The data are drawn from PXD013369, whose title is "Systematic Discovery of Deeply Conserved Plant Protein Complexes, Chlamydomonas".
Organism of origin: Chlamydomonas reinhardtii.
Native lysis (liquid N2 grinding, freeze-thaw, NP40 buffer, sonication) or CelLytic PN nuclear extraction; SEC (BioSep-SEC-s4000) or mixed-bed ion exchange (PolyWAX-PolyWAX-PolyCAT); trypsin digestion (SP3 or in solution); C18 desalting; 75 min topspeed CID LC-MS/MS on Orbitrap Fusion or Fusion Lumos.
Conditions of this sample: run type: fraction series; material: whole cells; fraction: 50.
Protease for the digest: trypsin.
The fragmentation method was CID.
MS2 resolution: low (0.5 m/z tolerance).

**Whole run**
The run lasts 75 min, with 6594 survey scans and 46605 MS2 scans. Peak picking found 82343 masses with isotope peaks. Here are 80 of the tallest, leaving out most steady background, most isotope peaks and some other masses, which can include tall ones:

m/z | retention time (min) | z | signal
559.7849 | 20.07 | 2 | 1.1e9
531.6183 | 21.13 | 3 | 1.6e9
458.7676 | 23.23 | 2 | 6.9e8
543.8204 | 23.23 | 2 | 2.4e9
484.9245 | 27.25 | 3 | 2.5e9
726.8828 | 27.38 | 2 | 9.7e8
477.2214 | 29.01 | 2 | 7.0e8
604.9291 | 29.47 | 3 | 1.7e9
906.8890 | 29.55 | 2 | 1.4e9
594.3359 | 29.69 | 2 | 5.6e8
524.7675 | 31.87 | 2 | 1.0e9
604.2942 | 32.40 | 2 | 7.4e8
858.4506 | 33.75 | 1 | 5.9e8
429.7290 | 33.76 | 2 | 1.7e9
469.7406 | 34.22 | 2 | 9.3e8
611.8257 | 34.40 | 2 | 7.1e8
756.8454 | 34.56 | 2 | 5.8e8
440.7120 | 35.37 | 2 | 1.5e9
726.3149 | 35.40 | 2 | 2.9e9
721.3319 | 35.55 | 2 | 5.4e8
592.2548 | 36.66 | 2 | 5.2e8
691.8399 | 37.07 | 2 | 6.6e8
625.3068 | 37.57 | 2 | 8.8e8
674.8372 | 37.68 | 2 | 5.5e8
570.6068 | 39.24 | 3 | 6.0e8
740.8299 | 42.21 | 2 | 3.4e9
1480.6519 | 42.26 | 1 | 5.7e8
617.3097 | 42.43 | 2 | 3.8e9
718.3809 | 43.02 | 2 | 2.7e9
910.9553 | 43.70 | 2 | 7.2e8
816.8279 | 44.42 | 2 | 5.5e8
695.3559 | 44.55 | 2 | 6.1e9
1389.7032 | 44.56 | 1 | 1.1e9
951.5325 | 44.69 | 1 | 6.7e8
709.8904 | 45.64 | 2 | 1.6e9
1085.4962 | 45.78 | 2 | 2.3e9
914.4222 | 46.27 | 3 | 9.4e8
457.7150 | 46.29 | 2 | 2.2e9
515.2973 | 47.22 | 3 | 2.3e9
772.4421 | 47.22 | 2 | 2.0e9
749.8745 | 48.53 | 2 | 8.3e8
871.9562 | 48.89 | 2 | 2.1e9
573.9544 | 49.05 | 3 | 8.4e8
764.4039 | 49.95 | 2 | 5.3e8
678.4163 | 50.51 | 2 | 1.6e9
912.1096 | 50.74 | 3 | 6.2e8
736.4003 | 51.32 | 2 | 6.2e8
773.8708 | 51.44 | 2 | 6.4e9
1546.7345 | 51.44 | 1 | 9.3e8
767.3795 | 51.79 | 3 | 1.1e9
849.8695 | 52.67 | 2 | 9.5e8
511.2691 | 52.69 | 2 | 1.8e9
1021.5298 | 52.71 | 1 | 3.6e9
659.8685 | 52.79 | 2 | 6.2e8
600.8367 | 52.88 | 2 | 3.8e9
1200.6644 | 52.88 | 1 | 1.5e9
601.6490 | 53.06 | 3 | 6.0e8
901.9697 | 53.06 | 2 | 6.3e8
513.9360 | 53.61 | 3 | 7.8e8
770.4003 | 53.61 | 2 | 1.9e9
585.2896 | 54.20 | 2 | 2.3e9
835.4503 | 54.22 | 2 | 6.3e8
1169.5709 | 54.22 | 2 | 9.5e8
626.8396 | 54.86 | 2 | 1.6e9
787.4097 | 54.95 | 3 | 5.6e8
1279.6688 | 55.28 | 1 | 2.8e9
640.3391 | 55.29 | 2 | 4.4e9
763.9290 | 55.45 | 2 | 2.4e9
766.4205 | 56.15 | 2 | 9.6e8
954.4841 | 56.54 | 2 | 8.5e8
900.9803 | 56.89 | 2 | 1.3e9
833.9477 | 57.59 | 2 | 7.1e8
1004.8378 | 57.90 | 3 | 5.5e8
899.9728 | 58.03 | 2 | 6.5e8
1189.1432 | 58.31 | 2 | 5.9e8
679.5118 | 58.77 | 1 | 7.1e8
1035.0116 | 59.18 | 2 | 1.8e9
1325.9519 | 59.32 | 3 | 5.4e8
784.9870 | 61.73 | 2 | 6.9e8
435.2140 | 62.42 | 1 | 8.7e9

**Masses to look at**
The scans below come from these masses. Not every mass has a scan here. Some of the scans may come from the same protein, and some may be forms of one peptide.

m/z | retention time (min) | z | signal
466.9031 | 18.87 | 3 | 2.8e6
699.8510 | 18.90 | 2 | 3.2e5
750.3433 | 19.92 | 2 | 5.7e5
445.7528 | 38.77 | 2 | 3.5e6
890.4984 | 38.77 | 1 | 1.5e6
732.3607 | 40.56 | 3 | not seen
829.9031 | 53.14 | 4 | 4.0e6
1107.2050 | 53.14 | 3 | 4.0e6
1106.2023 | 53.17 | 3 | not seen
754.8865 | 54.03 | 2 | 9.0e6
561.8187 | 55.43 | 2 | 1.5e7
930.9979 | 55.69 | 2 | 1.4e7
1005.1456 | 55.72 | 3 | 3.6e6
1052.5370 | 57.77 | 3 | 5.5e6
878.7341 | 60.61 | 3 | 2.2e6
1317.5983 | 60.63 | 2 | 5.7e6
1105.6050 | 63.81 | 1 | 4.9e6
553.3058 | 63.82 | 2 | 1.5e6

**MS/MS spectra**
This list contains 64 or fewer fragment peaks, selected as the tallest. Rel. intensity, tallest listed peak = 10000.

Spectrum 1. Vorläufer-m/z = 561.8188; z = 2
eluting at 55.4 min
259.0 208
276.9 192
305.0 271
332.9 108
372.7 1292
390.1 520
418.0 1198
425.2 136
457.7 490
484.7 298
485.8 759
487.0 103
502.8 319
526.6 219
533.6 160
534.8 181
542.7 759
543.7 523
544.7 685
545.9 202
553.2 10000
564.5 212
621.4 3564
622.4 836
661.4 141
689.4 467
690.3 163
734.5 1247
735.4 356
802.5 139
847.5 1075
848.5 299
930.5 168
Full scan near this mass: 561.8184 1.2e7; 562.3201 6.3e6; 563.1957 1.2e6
Hits:
* QFLLGFLER [very strong, 99%]
Protein: Carboxypeptidase (CHLRE_09g414800v5, A0A2K3DFV8)
Peak labels: 564.5 y4+; 621.4 y5+; 734.5 y6+; 847.5 y7+; 259.0 b2-NH3+; 689.4 b6-NH3+; 553.2 precursor-H2O++; 622.4 y5+ 13C; 690.3 b6-NH3+ 13C; 735.4 y6+ 13C; 848.5 y7+ 13C

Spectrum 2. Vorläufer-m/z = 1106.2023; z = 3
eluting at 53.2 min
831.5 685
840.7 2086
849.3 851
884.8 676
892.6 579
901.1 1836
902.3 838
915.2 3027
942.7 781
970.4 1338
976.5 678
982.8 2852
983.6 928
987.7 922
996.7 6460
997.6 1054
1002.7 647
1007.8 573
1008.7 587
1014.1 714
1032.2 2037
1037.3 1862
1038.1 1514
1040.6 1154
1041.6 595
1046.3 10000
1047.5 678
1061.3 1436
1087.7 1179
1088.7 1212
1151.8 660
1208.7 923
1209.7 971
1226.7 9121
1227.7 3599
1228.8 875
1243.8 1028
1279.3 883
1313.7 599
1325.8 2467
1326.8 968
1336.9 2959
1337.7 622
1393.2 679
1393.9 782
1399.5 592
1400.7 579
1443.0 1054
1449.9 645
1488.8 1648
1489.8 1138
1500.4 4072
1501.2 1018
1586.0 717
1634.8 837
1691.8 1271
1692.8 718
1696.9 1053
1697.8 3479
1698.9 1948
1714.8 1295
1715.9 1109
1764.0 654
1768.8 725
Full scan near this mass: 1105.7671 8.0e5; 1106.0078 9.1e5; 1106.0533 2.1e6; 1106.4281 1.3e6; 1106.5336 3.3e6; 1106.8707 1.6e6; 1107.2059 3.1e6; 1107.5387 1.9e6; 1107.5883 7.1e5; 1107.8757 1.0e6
Hits:
* FRDTPFYISGESYAGHYVPNLAADIVDGNK [very strong, 99%]
Protein: Carboxypeptidase (CHLRE_09g414800v5, A0A2K3DFV8)
Peak labels: 831.5 y8+; 902.3 y9+; 1226.7 y12+; 1325.8 y13+; 1488.8 y14+; 1002.7 y19++; 901.1 y25+++; 1449.9 y27++; 1040.6 b8+; 1313.7 b11+; 1634.8 b14+; 1691.8 b15+; 915.2 b16++; 996.7 b17++; 1046.3 b18++; 1151.8 b20++; 1243.8 b22++; 1279.3 b23++; 1336.9 b24++; 1393.2 b25++; 1443.0 b26++; 1500.4 b27++; 1586.0 b29++; 1209.7 y12-NH3+; 987.7 b17-H2O++; 1041.6 b8+ 13C; 1227.7 y12+ 13C; 1326.8 y13+ 13C; 1489.8 y14+ 13C; 1692.8 b15+ 13C

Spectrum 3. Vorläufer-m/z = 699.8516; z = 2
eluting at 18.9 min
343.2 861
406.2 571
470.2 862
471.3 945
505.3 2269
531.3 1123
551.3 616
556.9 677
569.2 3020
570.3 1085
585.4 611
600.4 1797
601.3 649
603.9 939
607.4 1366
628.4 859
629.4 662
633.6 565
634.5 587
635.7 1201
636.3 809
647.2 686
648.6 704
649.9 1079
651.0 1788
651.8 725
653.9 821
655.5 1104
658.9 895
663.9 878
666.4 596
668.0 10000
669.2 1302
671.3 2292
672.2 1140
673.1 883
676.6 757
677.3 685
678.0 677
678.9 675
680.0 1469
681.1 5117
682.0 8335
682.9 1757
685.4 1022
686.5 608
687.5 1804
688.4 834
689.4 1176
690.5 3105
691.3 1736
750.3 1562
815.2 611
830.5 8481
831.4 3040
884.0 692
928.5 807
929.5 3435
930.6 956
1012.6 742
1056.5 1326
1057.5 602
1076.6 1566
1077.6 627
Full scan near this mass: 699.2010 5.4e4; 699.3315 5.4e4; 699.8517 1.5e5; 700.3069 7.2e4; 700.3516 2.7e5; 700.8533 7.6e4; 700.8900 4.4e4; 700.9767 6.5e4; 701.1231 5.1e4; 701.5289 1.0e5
Hits:
* GAGHM[Oxidation]VPYVQPAR [very strong, 99%]
Protein: Carboxypeptidase (CHLRE_09g414800v5, A0A2K3DFV8)
Peak labels: 343.2 y3+; 471.3 y4+; 570.3 y5+; 830.5 y7+; 929.5 y8+; 1076.6 y9+; 607.4 y10++; 470.2 b5+; 569.2 b6+; 666.4 b7+; 928.5 b9+; 1056.5 b10+; 551.3 b6-H2O+; 690.5 precursor-H2O++; 831.4 y7+ 13C; 930.6 y8+ 13C; 1057.5 b10+ 13C; 1077.6 y9+ 13C

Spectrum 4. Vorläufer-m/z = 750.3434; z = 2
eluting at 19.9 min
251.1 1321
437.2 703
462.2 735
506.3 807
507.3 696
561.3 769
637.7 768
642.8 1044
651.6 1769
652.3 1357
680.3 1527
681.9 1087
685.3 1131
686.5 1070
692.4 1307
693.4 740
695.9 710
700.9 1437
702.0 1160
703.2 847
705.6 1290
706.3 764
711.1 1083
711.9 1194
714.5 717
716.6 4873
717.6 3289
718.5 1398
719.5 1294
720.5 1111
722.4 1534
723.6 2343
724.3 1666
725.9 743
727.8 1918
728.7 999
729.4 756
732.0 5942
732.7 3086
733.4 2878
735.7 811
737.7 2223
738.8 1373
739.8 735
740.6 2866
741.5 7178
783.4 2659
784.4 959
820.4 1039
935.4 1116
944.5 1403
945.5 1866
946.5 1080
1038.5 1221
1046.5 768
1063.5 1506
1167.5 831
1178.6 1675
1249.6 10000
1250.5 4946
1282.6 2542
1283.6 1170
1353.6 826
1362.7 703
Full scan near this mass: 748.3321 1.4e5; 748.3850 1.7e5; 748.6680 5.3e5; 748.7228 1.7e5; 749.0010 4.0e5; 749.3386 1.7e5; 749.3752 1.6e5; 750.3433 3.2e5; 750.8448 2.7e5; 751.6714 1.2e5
Hits:
* HIADQDQMVEDAK [very strong, 99%]
Protein: AP complex subunit sigma (CHLRE_09g394100v5, A8IZV8)
Peak labels: 462.2 y4+; 561.3 y5+; 692.4 y6+; 820.4 y7+; 935.4 y8+; 1063.5 y9+; 1178.6 y10+; 1249.6 y11+; 1362.7 y12+; 681.9 y12++; 251.1 b2+; 437.2 b4+; 680.3 b6+; 1038.5 b9+; 1167.5 b10+; 1282.6 b11+; 1353.6 b12+; 1046.5 y9-NH3+; 652.3 a6+; 741.5 precursor-H2O++; 693.4 y6+ 13C; 1250.5 y11+ 13C; 1283.6 b11+ 13C

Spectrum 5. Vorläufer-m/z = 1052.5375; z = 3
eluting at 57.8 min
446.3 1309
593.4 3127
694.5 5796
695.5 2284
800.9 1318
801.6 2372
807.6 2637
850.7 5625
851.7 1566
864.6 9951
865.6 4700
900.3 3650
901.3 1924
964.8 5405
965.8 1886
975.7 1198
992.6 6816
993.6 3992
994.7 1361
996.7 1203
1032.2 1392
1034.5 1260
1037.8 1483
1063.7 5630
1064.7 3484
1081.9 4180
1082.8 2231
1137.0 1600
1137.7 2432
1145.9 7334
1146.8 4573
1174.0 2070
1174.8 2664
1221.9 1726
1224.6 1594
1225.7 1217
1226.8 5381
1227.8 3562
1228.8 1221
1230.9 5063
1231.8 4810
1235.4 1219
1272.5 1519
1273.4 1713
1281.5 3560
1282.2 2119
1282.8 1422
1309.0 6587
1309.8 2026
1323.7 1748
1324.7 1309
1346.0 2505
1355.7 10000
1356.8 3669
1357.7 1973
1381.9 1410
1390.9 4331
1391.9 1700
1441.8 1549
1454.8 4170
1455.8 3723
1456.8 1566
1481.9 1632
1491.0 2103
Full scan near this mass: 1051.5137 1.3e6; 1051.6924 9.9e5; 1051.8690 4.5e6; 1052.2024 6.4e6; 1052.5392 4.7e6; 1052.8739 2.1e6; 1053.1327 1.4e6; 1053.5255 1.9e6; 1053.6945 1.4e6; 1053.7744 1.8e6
Hits:
* SPWRPWTAGGQVGGYVVEYAQGLTFATVR picked at isotope +2 [strong, 95%]
Protein: Carboxypeptidase (CHLRE_09g414800v5, A0A2K3DFV8)
Peak labels: 446.3 y4+; 593.4 y5+; 694.5 y6+; 807.6 y7+; 864.6 y8+; 992.6 y9+; 1063.7 y10+; 1226.8 y11+; 1355.7 y12+; 1454.8 y13+; 1224.6 b11+; 1323.7 b12+; 800.9 b15++; 850.7 b16++; 900.3 b17++; 964.8 b18++; 1081.9 b20++; 1145.9 b21++; 1174.0 b22++; 1230.9 b23++; 1281.5 b24++; 975.7 y9-NH3+; 1221.9 b23-H2O++; 695.5 y6+ 13C; 865.6 y8+ 13C; 993.6 y9+ 13C; 1064.7 y10+ 13C; 1225.7 b11+ 13C; 1227.8 y11+ 13C; 1324.7 b12+ 13C; 1356.8 y12+ 13C; 1455.8 y13+ 13C

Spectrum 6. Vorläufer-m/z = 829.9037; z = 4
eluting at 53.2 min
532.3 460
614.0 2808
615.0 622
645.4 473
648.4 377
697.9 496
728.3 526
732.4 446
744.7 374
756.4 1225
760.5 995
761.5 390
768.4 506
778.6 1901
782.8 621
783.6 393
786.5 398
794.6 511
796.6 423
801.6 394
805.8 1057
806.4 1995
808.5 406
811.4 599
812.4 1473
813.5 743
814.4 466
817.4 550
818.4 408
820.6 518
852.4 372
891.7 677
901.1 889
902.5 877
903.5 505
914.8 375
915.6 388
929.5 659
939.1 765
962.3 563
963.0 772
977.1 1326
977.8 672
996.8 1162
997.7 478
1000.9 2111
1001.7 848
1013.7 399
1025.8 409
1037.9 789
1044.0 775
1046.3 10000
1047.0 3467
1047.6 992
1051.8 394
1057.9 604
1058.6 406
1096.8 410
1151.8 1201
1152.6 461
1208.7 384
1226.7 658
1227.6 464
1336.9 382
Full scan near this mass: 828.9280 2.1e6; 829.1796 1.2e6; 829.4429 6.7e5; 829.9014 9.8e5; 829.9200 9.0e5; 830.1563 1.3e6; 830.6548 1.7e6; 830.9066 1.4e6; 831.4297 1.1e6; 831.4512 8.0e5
The same neutral mass as scan 2, at another charge and at about the same time. The peaks in common include that scan's b17++, b18++, b20++, y9+, y12+ and y25+++.
Hits:
* FRDTPFYISGESYAGHYVPNLAADIVDGNK [very strong, 99%]
Protein: Carboxypeptidase (CHLRE_09g414800v5, A0A2K3DFV8)
Peak labels: 532.3 y5+; 645.4 y6+; 760.5 y7+; 902.5 y9+; 1226.7 y12+; 614.0 y12++; 901.1 y25+++; 996.8 b17++; 1046.3 b18++; 1151.8 b20++; 805.8 b21+++; 1000.9 b27+++; 761.5 y7+ 13C; 903.5 y9+ 13C; 1227.6 y12+ 13C

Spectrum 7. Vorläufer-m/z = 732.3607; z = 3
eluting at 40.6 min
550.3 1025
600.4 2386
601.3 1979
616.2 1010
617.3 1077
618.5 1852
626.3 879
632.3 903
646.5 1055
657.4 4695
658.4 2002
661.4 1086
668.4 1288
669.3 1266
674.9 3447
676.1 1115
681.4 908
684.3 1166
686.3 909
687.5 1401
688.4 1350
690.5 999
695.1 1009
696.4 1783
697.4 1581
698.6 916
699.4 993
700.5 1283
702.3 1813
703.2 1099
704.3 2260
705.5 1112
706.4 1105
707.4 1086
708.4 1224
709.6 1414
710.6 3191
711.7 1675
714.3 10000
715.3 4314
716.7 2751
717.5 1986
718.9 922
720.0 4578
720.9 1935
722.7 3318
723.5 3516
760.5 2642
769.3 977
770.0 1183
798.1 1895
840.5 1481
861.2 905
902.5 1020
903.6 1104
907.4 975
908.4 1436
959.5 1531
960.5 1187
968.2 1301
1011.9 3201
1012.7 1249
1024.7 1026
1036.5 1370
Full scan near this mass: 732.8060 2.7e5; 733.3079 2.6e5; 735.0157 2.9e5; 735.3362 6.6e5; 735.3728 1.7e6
Hits: unassigned

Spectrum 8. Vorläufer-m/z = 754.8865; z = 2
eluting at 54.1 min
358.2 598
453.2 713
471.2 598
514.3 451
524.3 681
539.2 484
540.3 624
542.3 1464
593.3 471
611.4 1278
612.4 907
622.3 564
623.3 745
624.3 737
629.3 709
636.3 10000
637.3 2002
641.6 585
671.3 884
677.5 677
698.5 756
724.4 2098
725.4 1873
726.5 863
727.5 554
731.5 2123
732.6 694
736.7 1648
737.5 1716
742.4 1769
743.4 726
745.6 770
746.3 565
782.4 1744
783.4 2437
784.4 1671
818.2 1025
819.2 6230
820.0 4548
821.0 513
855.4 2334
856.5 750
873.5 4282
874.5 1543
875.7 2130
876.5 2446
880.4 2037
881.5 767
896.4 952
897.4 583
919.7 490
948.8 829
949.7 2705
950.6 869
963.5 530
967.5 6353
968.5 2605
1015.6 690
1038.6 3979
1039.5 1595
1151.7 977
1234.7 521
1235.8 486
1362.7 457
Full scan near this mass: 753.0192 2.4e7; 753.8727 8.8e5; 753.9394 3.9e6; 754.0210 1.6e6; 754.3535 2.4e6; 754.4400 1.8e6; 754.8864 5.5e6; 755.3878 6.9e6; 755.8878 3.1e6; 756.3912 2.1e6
Hits:
* EDLLASMLPTYQK [very strong, 99%]
Protein: Carboxypeptidase (CHLRE_09g414800v5, A0A2K3DFV8)
Peak labels: 539.2 y4+; 636.3 y5+; 880.4 y7+; 967.5 y8+; 1038.6 y9+; 1151.7 y10+; 358.2 b3+; 471.2 b4+; 542.3 b5+; 629.3 b6+; 873.5 b8+; 1234.7 b11+; 731.5 y6-H2O+; 453.2 b4-H2O+; 524.3 b5-H2O+; 611.4 b6-H2O+; 742.4 b7-H2O+; 855.4 b8-H2O+; 514.3 a5+; 637.3 y5+ 13C; 732.6 y6-H2O+ 13C; 856.5 b8-H2O+ 13C; 874.5 b8+ 13C; 881.5 y7+ 13C; 968.5 y8+ 13C; 1039.5 y9+ 13C; 1235.8 b11+ 13C

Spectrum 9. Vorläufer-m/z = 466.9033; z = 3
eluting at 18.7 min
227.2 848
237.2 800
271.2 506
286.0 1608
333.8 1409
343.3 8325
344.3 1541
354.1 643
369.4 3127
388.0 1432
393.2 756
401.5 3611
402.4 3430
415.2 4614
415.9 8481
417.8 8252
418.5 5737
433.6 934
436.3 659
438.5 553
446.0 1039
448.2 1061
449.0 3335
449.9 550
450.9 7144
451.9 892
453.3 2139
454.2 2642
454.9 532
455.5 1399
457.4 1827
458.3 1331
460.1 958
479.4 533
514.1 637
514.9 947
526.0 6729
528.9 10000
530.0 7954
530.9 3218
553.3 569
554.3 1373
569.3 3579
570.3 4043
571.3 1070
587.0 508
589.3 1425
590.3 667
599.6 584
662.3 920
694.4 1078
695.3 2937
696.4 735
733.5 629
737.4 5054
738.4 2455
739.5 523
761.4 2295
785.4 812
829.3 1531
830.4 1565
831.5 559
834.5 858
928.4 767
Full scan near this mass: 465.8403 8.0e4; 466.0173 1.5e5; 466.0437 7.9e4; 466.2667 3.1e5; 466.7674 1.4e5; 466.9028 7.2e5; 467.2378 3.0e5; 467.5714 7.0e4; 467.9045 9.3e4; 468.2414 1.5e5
The same neutral mass as scan 3, in a different charge state and at about the same time. The peaks in common include scan 3's b6+, b9+, y3+, y5+ and y7+.
Hits:
* GAGHM[Oxidation]VPYVQPAR [strong, 90%]
Protein: Carboxypeptidase (CHLRE_09g414800v5, A0A2K3DFV8)
Peak labels: 343.3 y3+; 570.3 y5+; 286.0 y5++; 733.5 y6+; 830.4 y7+; 415.9 y7++; 448.2 y12+++; 569.3 b6+; 333.8 b7++; 829.3 b8+; 415.2 b8++; 928.4 b9+; 528.9 b10++; 454.2 y4-NH3+; 553.3 y5-NH3+; 571.3 y5+ 13C; 831.5 y7+ 13C

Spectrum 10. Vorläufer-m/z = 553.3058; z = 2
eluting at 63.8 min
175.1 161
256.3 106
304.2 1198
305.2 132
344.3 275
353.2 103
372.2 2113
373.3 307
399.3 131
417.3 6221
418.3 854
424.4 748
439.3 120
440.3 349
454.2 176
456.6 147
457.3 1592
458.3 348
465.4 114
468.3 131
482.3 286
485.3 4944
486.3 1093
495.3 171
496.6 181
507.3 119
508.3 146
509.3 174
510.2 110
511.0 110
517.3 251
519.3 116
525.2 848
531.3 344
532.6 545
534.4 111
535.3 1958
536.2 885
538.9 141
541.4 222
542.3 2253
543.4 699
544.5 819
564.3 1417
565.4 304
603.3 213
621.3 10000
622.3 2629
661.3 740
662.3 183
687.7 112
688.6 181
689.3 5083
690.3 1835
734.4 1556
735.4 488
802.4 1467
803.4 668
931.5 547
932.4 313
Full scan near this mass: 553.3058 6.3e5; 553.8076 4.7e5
Against scan 1, the neutral mass is about 17.03 Da lighter. The peaks in common include scan 1's y4+, y5+ and y6+.
Hits:
* [Gln->pyro-Glu]-QFLLGFLER [very strong, 99%]
Protein: Carboxypeptidase (CHLRE_09g414800v5, A0A2K3DFV8)
Peak labels: 175.1 y1+; 304.2 y2+; 417.3 y3+; 564.3 y4+; 621.3 y5+; 734.4 y6+; 424.4 y7++; 372.2 b3+; 485.3 b4+; 542.3 b5+; 689.3 b6+; 802.4 b7+; 931.5 b8+; 603.3 y5-H2O+; 525.2 b5-NH3+; 344.3 a3+; 457.3 a4+; 661.3 a6+; 544.5 precursor-H2O++; 373.3 b3+ 13C; 418.3 y3+ 13C; 486.3 b4+ 13C; 543.4 b5+ 13C; 565.4 y4+ 13C; 622.3 y5+ 13C; 690.3 b6+ 13C; 735.4 y6+ 13C; 803.4 b7+ 13C; 932.4 b8+ 13C

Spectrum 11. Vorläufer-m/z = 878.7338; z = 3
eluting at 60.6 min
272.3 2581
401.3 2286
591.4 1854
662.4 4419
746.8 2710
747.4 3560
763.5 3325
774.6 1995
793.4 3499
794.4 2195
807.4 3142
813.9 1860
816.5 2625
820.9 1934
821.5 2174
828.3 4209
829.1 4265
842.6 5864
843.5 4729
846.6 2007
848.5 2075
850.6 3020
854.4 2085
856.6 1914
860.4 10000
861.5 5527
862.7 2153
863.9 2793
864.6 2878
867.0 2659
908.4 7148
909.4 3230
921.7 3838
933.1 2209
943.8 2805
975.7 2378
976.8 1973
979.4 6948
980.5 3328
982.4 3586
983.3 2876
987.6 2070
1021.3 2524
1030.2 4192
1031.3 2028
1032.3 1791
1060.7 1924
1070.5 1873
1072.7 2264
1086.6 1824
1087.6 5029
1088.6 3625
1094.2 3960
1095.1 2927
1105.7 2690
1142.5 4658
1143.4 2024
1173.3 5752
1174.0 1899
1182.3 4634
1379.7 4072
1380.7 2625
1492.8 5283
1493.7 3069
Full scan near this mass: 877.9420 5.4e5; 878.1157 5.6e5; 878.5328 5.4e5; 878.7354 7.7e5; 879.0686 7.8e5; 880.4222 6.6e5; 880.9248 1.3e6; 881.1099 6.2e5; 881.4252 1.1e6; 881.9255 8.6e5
Hits:
* AFDELGNINIYEIYADMC[Carbamidomethyl]TEPR [very strong, 99%]
Protein: Carboxypeptidase (CHLRE_09g414800v5, A0A2K3DFV8)
Peak labels: 272.3 y2+; 401.3 y3+; 662.4 y5+; 793.4 y6+; 908.4 y7+; 979.4 y8+; 1142.5 y9+; 774.6 y12++; 1030.2 y17++; 1086.6 y18++; 860.4 b8+; 1087.6 b10+; 1379.7 b12+; 1492.8 b13+; 746.8 b13++; 828.3 b14++; 863.9 b15++; 921.7 b16++; 1182.3 b20++; 1070.5 b10-NH3+; 1173.3 b20-H2O++; 794.4 y6+ 13C; 861.5 b8+ 13C; 909.4 y7+ 13C; 980.5 y8+ 13C; 1088.6 b10+ 13C; 1143.4 y9+ 13C; 1380.7 b12+ 13C; 1493.7 b13+ 13C

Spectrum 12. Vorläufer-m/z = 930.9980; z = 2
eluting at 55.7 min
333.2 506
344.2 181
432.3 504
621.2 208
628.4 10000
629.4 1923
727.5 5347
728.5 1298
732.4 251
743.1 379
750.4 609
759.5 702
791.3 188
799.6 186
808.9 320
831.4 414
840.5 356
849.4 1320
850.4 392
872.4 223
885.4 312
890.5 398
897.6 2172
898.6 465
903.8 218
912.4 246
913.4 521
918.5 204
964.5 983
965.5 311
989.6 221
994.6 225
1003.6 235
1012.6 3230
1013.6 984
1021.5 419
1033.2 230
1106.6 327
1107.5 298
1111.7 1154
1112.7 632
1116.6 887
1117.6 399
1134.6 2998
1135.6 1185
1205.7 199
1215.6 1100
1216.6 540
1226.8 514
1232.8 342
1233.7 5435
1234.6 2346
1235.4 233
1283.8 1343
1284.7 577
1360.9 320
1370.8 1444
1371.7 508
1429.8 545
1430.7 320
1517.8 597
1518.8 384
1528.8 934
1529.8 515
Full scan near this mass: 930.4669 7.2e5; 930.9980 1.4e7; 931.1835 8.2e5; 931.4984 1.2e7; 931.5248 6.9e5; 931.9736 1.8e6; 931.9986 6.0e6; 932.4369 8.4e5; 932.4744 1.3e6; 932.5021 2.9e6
Hits:
* MLVFSGDVDGIVPVVGTR [very strong, 99%]
Protein: Carboxypeptidase (CHLRE_09g414800v5, A0A2K3DFV8)
Peak labels: 333.2 y3+; 432.3 y4+; 628.4 y6+; 727.5 y7+; 840.5 y8+; 897.6 y9+; 1012.6 y10+; 1111.7 y11+; 1226.8 y12+; 1283.8 y13+; 1370.8 y14+; 1517.8 y15+; 759.5 y15++; 808.9 y16++; 344.2 b3+; 750.4 b7+; 849.4 b8+; 964.5 b9+; 1021.5 b10+; 1134.6 b11+; 1233.7 b12+; 1429.8 b14+; 1528.8 b15+; 994.6 y10-H2O+; 732.4 b7-H2O+; 831.4 b8-H2O+; 1003.6 b10-H2O+; 1116.6 b11-H2O+; 1215.6 b12-H2O+; 1106.6 a11+; 1205.7 a12+; 629.4 y6+ 13C; 728.5 y7+ 13C; 850.4 b8+ 13C; 898.6 y9+ 13C; 965.5 b9+ 13C; 1013.6 y10+ 13C; 1112.7 y11+ 13C; 1135.6 b11+ 13C; 1216.6 b12-H2O+ 13C; 1234.6 b12+ 13C; 1284.7 y13+ 13C; 1371.7 y14+ 13C; 1430.7 b14+ 13C; 1518.8 y15+ 13C; 1529.8 b15+ 13C

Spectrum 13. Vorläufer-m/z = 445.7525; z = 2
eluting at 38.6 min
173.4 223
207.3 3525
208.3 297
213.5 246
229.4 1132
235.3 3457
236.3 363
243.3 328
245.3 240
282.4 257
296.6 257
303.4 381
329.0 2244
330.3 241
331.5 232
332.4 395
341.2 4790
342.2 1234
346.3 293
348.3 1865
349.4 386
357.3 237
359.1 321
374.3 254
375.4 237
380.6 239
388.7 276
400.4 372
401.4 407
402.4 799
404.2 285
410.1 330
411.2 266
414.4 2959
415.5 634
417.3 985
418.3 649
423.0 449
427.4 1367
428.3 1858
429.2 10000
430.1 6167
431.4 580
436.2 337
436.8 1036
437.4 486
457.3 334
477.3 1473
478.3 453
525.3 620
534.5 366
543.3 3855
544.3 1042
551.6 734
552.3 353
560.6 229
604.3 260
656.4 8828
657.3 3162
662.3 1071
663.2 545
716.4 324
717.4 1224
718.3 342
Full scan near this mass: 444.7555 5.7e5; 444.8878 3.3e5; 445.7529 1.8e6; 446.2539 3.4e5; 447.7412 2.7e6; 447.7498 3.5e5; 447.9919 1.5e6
Hits:
* SFLEGKPL [very strong, 99%]
Protein: Carboxypeptidase (CHLRE_09g414800v5, A0A2K3DFV8)
Peak labels: 229.4 y2+; 357.3 y3+; 414.4 y4+; 543.3 y5+; 656.4 y6+; 329.0 y6++; 235.3 b2+; 348.3 b3+; 477.3 b4+; 534.5 b5+; 662.3 b6+; 330.3 b3-H2O+; 207.3 a2+; 436.8 precursor-H2O++; 415.5 y4+ 13C; 478.3 b4+ 13C; 544.3 y5+ 13C; 657.3 y6+ 13C; 663.2 b6+ 13C

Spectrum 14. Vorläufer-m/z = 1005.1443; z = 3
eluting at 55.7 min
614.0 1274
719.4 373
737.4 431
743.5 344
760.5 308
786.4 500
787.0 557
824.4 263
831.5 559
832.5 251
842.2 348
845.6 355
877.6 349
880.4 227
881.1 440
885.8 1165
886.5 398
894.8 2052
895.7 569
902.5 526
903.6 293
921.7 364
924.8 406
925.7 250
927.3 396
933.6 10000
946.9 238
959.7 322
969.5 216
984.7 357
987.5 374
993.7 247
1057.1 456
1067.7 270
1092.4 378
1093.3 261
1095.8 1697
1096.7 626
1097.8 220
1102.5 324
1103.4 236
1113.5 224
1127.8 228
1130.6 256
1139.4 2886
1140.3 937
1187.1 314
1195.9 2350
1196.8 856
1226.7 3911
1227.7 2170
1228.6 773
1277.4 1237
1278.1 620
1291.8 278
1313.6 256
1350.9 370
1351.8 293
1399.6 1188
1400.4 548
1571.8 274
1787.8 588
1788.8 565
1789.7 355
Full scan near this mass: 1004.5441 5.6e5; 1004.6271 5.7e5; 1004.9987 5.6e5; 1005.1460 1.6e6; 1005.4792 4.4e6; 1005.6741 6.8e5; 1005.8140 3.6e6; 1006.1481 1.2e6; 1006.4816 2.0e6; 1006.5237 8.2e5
Relative to scan 2, this peptide measures about 303.17 Da lighter. Recurring here: scan 2's y8+, y9+ and y12+. Shifted by that mass, divided by the ion's charge: scan 2's b8+ to 737.4 (b6+ here), b18++ to 894.8 (b16++ here), b23++ to 1127.8 (b21++ here).
Hits:
* DTPFYISGESYAGHYVPNLAADIVDGNK [very strong, 99%]
Protein: Carboxypeptidase (CHLRE_09g414800v5, A0A2K3DFV8)
Peak labels: 760.5 y7+; 831.5 y8+; 902.5 y9+; 1226.7 y12+; 614.0 y12++; 842.2 y16++; 877.6 y17++; 1095.8 y21++; 1139.4 y22++; 1195.9 y23++; 1277.4 y24++; 1350.9 y25++; 1399.6 y26++; 933.6 y26+++; 737.4 b6+; 824.4 b7+; 1787.8 b16+; 894.8 b16++; 1127.8 b21++; 743.5 y7-NH3+; 719.4 b6-H2O+; 1313.6 b12-H2O+; 832.5 y8+ 13C; 903.6 y9+ 13C; 1227.7 y12+ 13C; 1788.8 b16+ 13C

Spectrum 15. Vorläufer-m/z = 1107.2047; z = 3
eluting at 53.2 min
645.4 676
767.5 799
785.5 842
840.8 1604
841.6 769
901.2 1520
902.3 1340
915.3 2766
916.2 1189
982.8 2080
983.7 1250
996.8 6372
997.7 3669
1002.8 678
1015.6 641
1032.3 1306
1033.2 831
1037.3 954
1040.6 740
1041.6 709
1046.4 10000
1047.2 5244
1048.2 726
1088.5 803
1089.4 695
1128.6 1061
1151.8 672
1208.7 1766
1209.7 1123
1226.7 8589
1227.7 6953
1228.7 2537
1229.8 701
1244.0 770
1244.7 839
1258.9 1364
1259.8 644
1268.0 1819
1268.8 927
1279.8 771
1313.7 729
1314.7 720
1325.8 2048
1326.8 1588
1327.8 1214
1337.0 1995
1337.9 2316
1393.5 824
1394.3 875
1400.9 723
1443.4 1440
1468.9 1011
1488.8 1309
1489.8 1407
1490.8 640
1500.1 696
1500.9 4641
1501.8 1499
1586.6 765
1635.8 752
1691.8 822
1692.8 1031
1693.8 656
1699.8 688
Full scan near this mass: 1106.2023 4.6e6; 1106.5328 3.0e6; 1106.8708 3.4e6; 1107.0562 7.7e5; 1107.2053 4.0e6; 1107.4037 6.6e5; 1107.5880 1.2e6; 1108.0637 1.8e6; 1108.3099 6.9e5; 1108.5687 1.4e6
Hits:
* FRDTPFYISGESYAGHYVPN[Deamidated]LAADIVDGNK picked at isotope +2 [weak, 60%]
* FRDTPFYISGESYAGHYVPNLAADIVDGNK picked at isotope +3 [very weak, 30%]
Protein: Carboxypeptidase (CHLRE_09g414800v5, A0A2K3DFV8)
Peak labels (top candidate): 645.4 y6+; 1015.6 y10+; 1489.8 y14+; 901.2 y25+++; 1040.6 b8+; 1313.7 b11+; 1400.9 b12+; 1691.8 b15+; 915.3 b16++; 996.8 b17++; 1046.4 b18++; 1208.7 b21++; 1279.8 b23++; 1337.0 b24++; 1393.5 b25++; 1443.4 b26++; 1500.9 b27++; 1586.6 b29++; 1037.3 b18-H2O++; 1314.7 b11+ 13C; 1490.8 y14+ 13C; 1692.8 b15+ 13C

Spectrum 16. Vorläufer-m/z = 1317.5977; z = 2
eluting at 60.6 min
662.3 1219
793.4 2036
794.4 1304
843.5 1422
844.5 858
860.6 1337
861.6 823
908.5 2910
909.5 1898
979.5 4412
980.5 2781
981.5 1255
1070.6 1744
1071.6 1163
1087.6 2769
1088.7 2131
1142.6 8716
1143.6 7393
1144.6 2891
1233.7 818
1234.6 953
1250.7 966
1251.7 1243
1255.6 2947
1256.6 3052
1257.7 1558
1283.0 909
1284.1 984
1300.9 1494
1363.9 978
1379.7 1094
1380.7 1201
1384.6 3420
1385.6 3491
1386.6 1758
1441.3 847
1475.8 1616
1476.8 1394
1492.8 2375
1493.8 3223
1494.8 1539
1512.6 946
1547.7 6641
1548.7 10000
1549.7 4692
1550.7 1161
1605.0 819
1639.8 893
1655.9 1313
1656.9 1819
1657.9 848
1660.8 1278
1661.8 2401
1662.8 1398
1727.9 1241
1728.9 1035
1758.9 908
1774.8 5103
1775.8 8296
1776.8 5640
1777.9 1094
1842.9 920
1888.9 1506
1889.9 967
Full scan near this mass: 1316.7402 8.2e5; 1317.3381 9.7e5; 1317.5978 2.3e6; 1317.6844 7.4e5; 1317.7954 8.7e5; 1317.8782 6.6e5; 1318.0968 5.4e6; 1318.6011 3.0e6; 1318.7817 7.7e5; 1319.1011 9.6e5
The same neutral mass as scan 11, in a different charge state and at about the same time. Shared peaks include that scan's b10+, b12+, b13+, y5+, y6+, y7+, y8+ and y9+.
Hits:
* AFDELGNINIYEIYADMC[Carbamidomethyl]TEPR [strong, 90%]
Protein: Carboxypeptidase (CHLRE_09g414800v5, A0A2K3DFV8)
Peak labels: 662.3 y5+; 793.4 y6+; 908.5 y7+; 979.5 y8+; 1142.6 y9+; 1255.6 y10+; 1384.6 y11+; 1547.7 y12+; 1660.8 y13+; 1774.8 y14+; 860.6 b8+; 1087.6 b10+; 1250.7 b11+; 1379.7 b12+; 1492.8 b13+; 1655.9 b14+; 843.5 b8-NH3+; 1070.6 b10-NH3+; 1233.7 b11-NH3+; 1475.8 b13-NH3+; 794.4 y6+ 13C; 844.5 b8-NH3+ 13C; 861.6 b8+ 13C; 909.5 y7+ 13C; 980.5 y8+ 13C; 1071.6 b10-NH3+ 13C; 1088.7 b10+ 13C; 1143.6 y9+ 13C; 1385.6 y11+ 13C; 1476.8 b13-NH3+ 13C

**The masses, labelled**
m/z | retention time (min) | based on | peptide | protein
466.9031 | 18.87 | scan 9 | GAGHM[Oxidation]VPYVQPAR | Carboxypeptidase (A0A2K3DFV8)
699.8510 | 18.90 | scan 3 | GAGHM[Oxidation]VPYVQPAR | Carboxypeptidase (A0A2K3DFV8)
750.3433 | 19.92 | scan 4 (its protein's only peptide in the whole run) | HIADQDQMVEDAK | AP complex subunit sigma (A8IZV8) (rests on one peptide)
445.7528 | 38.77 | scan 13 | SFLEGKPL | Carboxypeptidase (A0A2K3DFV8)
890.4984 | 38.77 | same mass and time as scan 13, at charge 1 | SFLEGKPL | Carboxypeptidase (A0A2K3DFV8)
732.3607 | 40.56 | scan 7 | unassigned | -
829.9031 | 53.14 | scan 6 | FRDTPFYISGESYAGHYVPNLAADIVDGNK | Carboxypeptidase (A0A2K3DFV8)
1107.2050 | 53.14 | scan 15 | FRDTPFYISGESYAGHYVPN[Deamidated]LAADIVDGNK picked at isotope +2 (uncertain) | Carboxypeptidase (A0A2K3DFV8)
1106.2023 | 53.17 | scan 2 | FRDTPFYISGESYAGHYVPNLAADIVDGNK | Carboxypeptidase (A0A2K3DFV8)
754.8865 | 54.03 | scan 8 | EDLLASMLPTYQK | Carboxypeptidase (A0A2K3DFV8)
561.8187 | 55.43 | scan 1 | QFLLGFLER | Carboxypeptidase (A0A2K3DFV8)
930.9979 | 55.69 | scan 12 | MLVFSGDVDGIVPVVGTR | Carboxypeptidase (A0A2K3DFV8)
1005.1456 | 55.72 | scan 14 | DTPFYISGESYAGHYVPNLAADIVDGNK | Carboxypeptidase (A0A2K3DFV8)
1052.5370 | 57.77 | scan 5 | SPWRPWTAGGQVGGYVVEYAQGLTFATVR picked at isotope +2 | Carboxypeptidase (A0A2K3DFV8)
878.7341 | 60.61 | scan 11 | AFDELGNINIYEIYADMC[Carbamidomethyl]TEPR | Carboxypeptidase (A0A2K3DFV8)
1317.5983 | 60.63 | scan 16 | AFDELGNINIYEIYADMC[Carbamidomethyl]TEPR | Carboxypeptidase (A0A2K3DFV8)
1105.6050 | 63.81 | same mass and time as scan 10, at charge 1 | [Gln->pyro-Glu]-QFLLGFLER | Carboxypeptidase (A0A2K3DFV8)
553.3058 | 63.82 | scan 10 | [Gln->pyro-Glu]-QFLLGFLER | Carboxypeptidase (A0A2K3DFV8)

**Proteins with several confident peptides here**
- Scans 1, 2, 3, 5, 6, 8, 9, 10, 11, 12, 13, 14, 15 and 16: 9 peptides of Carboxypeptidase (CHLRE_09g414800v5, A0A2K3DFV8). These scans cover residues 208-216, 220-249, 333-354, 507-519, 527-544, 556-597 and 604-611 of its 611 residues.